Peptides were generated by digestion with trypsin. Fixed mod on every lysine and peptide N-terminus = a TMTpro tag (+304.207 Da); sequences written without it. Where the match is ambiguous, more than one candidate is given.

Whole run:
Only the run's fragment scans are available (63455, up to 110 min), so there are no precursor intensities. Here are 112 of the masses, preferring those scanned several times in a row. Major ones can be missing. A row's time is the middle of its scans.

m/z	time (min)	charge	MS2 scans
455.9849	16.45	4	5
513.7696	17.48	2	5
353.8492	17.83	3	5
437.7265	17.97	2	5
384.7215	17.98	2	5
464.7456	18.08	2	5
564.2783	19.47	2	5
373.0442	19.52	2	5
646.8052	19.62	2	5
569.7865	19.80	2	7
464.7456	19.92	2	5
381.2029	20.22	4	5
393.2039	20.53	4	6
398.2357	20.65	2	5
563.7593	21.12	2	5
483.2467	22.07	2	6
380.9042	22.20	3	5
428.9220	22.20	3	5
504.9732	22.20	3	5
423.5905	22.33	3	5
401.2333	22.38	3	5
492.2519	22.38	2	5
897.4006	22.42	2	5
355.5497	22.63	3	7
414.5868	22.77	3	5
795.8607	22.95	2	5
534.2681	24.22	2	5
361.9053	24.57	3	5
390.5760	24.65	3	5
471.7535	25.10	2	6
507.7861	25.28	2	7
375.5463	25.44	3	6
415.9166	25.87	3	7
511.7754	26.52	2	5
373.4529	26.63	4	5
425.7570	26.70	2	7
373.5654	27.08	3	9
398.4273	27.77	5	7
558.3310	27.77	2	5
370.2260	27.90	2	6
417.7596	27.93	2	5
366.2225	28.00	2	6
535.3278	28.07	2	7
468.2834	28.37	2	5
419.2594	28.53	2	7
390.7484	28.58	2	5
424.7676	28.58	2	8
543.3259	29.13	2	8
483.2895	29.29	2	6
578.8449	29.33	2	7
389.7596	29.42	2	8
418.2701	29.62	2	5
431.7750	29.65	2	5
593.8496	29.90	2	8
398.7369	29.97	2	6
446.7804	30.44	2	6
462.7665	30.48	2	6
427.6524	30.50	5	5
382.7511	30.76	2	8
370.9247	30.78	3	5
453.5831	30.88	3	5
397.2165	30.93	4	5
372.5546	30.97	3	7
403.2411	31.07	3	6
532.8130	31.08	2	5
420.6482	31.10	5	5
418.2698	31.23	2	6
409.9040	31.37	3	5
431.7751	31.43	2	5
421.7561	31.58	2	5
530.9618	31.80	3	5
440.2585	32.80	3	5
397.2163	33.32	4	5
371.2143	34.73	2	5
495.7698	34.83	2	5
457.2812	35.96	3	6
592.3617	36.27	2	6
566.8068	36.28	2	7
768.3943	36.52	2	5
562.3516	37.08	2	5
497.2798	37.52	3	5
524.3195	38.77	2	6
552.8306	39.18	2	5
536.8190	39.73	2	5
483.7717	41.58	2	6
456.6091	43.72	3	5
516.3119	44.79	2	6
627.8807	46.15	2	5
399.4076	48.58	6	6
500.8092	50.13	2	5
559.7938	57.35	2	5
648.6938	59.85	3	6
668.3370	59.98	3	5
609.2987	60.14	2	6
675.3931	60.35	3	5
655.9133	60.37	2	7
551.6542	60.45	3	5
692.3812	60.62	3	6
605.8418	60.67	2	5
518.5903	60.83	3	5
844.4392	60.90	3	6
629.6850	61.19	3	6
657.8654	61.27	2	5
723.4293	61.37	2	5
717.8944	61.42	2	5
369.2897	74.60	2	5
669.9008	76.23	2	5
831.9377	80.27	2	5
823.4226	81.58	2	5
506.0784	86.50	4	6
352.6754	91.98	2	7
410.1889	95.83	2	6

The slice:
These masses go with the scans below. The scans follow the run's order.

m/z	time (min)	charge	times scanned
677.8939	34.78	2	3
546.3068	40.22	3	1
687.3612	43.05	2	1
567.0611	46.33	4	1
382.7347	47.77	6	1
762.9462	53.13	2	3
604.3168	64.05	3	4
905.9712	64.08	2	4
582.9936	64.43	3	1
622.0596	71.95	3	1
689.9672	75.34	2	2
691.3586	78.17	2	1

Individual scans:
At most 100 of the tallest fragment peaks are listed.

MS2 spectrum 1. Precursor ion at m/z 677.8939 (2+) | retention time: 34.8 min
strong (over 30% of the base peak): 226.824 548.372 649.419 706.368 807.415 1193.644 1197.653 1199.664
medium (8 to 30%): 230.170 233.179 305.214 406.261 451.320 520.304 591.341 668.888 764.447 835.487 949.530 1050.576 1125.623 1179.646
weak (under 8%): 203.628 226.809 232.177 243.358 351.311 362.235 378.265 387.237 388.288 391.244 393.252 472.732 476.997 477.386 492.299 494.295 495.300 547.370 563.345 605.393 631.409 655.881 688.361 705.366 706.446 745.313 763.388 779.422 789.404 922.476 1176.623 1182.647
Proposed peptide: TNADTPK
Confidence in the match: near certain
Ions assigned: 451.320 [y1], 548.372 [y2], 649.419 [y3], 764.447 [y4], 835.487 [y5], 949.530 [y6], 406.261 [b1], 520.304 [b2], 591.341 [b3], 706.368 [b4], 807.415 [b5], 631.409 [y3-H2O], 688.361 [b4-H2O], 789.404 [b5-H2O], 378.265 [a1], 563.345 [a3], 779.422 [a5], 668.888 [prec-H2O++], 305.214 [whole tag]

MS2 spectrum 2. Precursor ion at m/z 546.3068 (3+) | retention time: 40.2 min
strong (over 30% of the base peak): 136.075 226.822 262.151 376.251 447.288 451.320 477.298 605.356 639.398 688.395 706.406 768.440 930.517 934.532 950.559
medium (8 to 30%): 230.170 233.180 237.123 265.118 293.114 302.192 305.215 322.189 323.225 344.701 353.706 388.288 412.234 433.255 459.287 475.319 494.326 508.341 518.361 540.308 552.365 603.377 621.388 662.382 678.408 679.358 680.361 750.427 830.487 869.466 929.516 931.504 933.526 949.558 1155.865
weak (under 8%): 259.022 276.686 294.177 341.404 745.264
Proposed peptide: ATQTYESTK
Confidence in the match: near certain
Ions assigned: 451.320 [y1], 552.365 [y2], 276.686 [y2++], 639.398 [y3], 768.440 [y4], 931.504 [y5], 376.251 [b1], 477.298 [b2], 605.356 [b3], 706.406 [b4], 869.466 [b5], 621.388 [y3-H2O], 750.427 [y4-H2O], 459.287 [b2-H2O], 688.395 [b4-H2O], 678.408 [a4], 237.123 [int TY-CO], 265.118 [int TY], 293.114 [int YE], 136.075 [immonium Y], 305.215 [whole tag]

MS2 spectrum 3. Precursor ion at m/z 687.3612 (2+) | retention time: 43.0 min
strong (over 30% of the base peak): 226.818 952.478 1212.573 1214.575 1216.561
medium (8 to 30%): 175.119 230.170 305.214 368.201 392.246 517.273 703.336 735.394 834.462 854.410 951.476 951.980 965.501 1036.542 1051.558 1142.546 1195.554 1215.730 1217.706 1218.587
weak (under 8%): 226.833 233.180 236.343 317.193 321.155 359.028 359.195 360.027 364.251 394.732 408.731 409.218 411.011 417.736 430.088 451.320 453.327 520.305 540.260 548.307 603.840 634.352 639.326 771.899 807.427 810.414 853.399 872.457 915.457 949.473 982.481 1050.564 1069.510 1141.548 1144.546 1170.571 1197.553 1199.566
Proposed peptide: SQNTVMAYR
Confidence in the match: near certain
Ions assigned: 175.119 [y1], 409.218 [y3], 540.260 [y4], 639.326 [y5], 854.410 [y7], 982.481 [y8], 392.246 [b1], 520.305 [b2], 634.352 [b3], 735.394 [b4], 834.462 [b5], 965.501 [b6], 1036.542 [b7], 321.155 [y2-NH3], 364.251 [a1], 305.214 [whole tag]

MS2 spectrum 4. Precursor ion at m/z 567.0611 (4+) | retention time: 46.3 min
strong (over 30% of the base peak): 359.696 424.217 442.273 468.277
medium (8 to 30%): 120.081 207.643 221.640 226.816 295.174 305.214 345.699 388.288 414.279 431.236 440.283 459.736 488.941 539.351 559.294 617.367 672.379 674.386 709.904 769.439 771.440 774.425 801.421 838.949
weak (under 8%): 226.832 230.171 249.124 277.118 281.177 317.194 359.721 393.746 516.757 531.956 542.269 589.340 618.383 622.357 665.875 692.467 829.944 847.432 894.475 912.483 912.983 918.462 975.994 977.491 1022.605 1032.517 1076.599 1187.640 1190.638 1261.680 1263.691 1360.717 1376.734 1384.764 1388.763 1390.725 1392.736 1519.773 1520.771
Proposed peptide: HFEEANKELQNAAR
Confidence in the match: near certain
Ions assigned: 317.194 [y3], 431.236 [y4], 559.294 [y5], 672.379 [y6], 801.421 [y7], 617.367 [y8++], 674.386 [y9++], 709.904 [y10++], 774.425 [y11++], 838.949 [y12++], 912.483 [y13++], 442.273 [b1], 221.640 [b1++], 589.340 [b2], 295.174 [b2++], 359.696 [b3++], 847.432 [b4], 424.217 [b4++], 918.462 [b5], 459.736 [b5++], 516.757 [b6++], 488.941 [b7+++], 531.956 [b8+++], 542.269 [y5-NH3], 665.875 [y9-NH3++], 829.944 [y12-H2O++], 414.279 [a1], 249.124 [int FE-CO], 277.118 [int FE], 120.081 [immonium F], 305.214 [whole tag]

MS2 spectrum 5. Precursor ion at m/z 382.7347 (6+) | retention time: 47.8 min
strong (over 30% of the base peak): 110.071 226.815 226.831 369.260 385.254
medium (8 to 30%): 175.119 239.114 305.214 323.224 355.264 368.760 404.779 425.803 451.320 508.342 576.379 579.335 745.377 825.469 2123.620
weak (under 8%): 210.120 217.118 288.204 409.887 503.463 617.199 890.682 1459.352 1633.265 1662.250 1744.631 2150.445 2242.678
Proposed peptide: KILTHHQFVGHPLR
Confidence in the match: very likely
Ions assigned: 175.119 [y1], 288.204 [y2], 385.254 [y3], 579.335 [y5], 825.469 [y7], 409.887 [y10+++], 369.260 [b1++], 425.803 [b2++], 110.071 [immonium H], 305.214 [whole tag]

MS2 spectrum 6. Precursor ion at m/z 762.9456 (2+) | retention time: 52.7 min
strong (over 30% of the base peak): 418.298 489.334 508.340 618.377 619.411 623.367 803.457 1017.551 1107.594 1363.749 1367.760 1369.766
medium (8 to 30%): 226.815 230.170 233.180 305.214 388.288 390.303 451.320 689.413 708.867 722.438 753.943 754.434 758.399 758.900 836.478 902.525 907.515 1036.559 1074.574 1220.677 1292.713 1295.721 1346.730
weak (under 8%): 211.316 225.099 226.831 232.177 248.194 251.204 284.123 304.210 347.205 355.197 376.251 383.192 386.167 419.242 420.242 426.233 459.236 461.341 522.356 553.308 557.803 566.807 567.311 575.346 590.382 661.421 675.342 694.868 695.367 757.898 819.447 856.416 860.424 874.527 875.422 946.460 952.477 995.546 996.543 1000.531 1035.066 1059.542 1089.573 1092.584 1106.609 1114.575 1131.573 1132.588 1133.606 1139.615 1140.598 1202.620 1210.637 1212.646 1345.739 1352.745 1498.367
Proposed peptide: LAEANVDGK
Confidence in the match: near certain
Ions assigned: 451.320 [y1], 508.340 [y2], 623.367 [y3], 722.438 [y4], 836.478 [y5], 907.515 [y6], 1036.559 [y7], 1107.594 [y8], 418.298 [b1], 489.334 [b2], 618.377 [b3], 689.413 [b4], 803.457 [b5], 902.525 [b6], 1017.551 [b7], 1074.574 [b8], 819.447 [y5-NH3], 1000.531 [b7-NH3], 390.303 [a1], 461.341 [a2], 590.382 [a3], 661.421 [a4], 874.527 [a6], 753.943 [prec-H2O++], 754.434 [prec-NH3++], 386.167 [int AEAN], 305.214 [whole tag]

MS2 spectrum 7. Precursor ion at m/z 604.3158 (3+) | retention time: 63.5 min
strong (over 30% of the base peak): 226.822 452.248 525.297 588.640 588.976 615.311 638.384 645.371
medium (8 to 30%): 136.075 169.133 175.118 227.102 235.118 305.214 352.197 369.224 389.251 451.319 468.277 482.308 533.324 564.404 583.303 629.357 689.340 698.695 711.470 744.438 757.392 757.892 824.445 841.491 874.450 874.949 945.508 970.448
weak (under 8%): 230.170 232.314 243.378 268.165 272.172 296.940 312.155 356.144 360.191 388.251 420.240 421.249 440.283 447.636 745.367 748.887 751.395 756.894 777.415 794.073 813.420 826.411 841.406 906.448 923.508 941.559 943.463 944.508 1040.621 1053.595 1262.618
Proposed peptide: M(ox)YPEEPVYLPPR
Confidence in the match: near certain
Ions assigned: 175.118 [y1], 272.172 [y2], 369.224 [y3], 482.308 [y4], 645.371 [y5], 744.438 [y6], 841.491 [y7], 421.249 [y7++], 452.248 [b1], 615.311 [b2], 841.406 [b4], 970.448 [b5], 352.197 [y3-NH3], 906.448 [b5-CH4SO], 356.144 [int PEE], 360.191 [int PVY], 136.075 [immonium Y], 305.214 [whole tag]
Another precursor seems to contribute: YGLEGVITDPHTGDRRPLTEDTLR (5+, m/z 603.92): 389.251 [y3], 525.297 [b2], 638.384 [b3], 824.445 [b5], 923.508 [b6], 944.508 [y8]

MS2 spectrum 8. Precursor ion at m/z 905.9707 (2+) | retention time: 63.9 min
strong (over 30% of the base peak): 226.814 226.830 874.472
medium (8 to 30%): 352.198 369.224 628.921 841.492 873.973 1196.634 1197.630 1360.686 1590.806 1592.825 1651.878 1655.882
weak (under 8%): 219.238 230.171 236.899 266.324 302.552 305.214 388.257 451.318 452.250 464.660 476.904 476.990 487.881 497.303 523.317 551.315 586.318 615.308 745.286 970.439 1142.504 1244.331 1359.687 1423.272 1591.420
The same neutral mass as scan 7, in a different charge state and at about the same time. Shared peaks include that scan's b1, b2, b5, y3 and y7.
Proposed peptide: M(ox)YPEEPVYLPPR
Confidence in the match: very likely
Ions assigned: 369.224 [y3], 841.492 [y7], 1196.634 [y10], 1359.687 [y11], 452.250 [b1], 615.308 [b2], 970.439 [b5], 352.198 [y3-NH3], 551.315 [b2-CH4SO], 873.973 [prec-CH4SO++], 305.214 [whole tag], 1360.686 [y11 13C]

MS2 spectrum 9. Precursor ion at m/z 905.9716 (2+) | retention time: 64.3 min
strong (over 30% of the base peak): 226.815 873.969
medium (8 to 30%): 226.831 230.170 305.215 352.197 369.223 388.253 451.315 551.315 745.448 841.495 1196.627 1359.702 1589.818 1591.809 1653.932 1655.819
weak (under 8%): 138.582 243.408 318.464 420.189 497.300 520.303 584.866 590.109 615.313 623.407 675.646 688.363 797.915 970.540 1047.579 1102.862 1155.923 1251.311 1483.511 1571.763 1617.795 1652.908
The same precursor as scan 8 and at about the same time. Shared peaks include that scan's b2, y3, y7, y10 and y11.
Proposed peptide: M(ox)YPEEPVYLPPR
Confidence in the match: very likely
Ions assigned: 369.223 [y3], 841.495 [y7], 970.540 [y8], 1196.627 [y10], 1359.702 [y11], 615.313 [b2], 352.197 [y3-NH3], 551.315 [b2-CH4SO], 873.969 [prec-CH4SO++], 305.215 [whole tag]

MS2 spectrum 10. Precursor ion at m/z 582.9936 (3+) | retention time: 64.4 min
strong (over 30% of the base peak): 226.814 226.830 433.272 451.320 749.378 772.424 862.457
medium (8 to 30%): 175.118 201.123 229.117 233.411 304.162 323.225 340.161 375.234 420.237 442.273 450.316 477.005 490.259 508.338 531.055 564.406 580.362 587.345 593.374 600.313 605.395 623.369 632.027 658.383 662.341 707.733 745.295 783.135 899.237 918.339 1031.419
Proposed peptide: QPGANIISTADSIR
Confidence in the match: near certain
Ions assigned: 175.118 [y1], 375.234 [y3], 490.259 [y4], 662.341 [y6], 749.378 [y7], 862.457 [y8], 433.272 [b1], 587.345 [b3], 658.383 [b4], 772.424 [b5], 600.313 [y12-H2O++], 201.123 [int IS], 340.161 [int PGAN]

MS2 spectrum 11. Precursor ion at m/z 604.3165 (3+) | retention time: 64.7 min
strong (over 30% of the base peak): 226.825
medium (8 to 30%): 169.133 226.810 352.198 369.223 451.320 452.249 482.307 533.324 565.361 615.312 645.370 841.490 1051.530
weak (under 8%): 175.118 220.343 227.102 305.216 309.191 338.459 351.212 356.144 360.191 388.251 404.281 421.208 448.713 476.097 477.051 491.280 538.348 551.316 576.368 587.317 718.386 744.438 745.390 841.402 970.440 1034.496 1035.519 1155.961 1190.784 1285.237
Same neutral mass as scan 8, in a different charge state. The peaks in common include that scan's b1, b2, b5, y3 and y7.
Proposed peptide: M(ox)YPEEPVYLPPR
Confidence in the match: near certain
Ions assigned: 175.118 [y1], 369.223 [y3], 482.307 [y4], 645.370 [y5], 744.438 [y6], 841.490 [y7], 452.249 [b1], 615.312 [b2], 841.402 [b4], 970.440 [b5], 351.212 [y3-H2O], 352.198 [y3-NH3], 551.316 [b2-CH4SO], 587.317 [a2], 356.144 [int PEE], 360.191 [int PVY]

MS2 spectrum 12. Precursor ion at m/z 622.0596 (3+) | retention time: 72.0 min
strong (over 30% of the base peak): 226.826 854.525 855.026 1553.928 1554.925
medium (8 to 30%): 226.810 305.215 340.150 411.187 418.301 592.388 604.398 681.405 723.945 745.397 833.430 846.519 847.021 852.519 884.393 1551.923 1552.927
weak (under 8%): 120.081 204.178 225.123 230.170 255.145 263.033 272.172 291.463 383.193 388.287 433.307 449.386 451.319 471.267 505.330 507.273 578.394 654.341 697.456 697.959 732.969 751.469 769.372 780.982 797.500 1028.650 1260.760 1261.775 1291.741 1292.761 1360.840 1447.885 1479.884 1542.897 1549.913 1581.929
Proposed peptide: LSVFKPIAQPR
Confidence in the match: near certain
Ions assigned: 272.172 [y2], 471.267 [y4], 681.405 [y6], 1260.760 [y8], 723.945 [y10++], 418.301 [b1], 505.330 [b2], 604.398 [b3], 751.469 [b4], 592.388 [b5++], 697.456 [b7++], 732.969 [b8++], 255.145 [y2-NH3], 120.081 [immonium F], 305.215 [whole tag], 697.959 [b7++ 13C]

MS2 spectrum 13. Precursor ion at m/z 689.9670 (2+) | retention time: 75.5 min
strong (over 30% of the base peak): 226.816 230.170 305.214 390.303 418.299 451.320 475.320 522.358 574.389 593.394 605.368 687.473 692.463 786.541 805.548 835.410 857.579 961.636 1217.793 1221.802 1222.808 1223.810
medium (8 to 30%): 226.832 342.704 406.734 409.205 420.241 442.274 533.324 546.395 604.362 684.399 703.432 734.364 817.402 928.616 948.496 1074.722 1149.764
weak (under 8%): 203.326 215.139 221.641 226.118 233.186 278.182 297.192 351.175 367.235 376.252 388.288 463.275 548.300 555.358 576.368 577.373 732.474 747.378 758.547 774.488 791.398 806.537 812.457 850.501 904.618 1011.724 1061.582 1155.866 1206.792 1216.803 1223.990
Proposed peptide: IGVLVAAK
Confidence in the match: near certain
Ions assigned: 451.320 [y1], 522.358 [y2], 593.394 [y3], 692.463 [y4], 805.548 [y5], 904.618 [y6], 961.636 [y7], 418.299 [b1], 475.320 [b2], 574.389 [b3], 687.473 [b4], 786.541 [b5], 857.579 [b6], 928.616 [b7], 576.368 [y3-NH3], 390.303 [a1], 546.395 [a3], 758.547 [a5], 305.214 [whole tag]

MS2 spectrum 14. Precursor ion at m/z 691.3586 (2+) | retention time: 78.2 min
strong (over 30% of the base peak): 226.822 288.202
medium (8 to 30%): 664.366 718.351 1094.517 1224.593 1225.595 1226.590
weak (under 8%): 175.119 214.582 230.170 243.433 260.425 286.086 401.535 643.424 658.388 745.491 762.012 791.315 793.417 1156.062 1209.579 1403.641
Proposed peptide: MLDEWDLR
Confidence in the match: very likely
Ions assigned: 175.119 [y1], 288.202 [y2], 718.351 [y5], 664.366 [b3], 793.417 [b4], 1094.517 [b6]

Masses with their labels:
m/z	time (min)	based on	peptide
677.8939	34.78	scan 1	TNADTPK
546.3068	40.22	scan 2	ATQTYESTK
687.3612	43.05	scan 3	SQNTVMAYR
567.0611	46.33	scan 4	HFEEANKELQNAAR
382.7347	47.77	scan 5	KILTHHQFVGHPLR
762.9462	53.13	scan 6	LAEANVDGK
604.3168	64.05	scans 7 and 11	M(ox)YPEEPVYLPPR
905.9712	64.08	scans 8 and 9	M(ox)YPEEPVYLPPR
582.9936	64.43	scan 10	QPGANIISTADSIR
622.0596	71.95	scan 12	LSVFKPIAQPR
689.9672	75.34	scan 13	IGVLVAAK
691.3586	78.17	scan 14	MLDEWDLR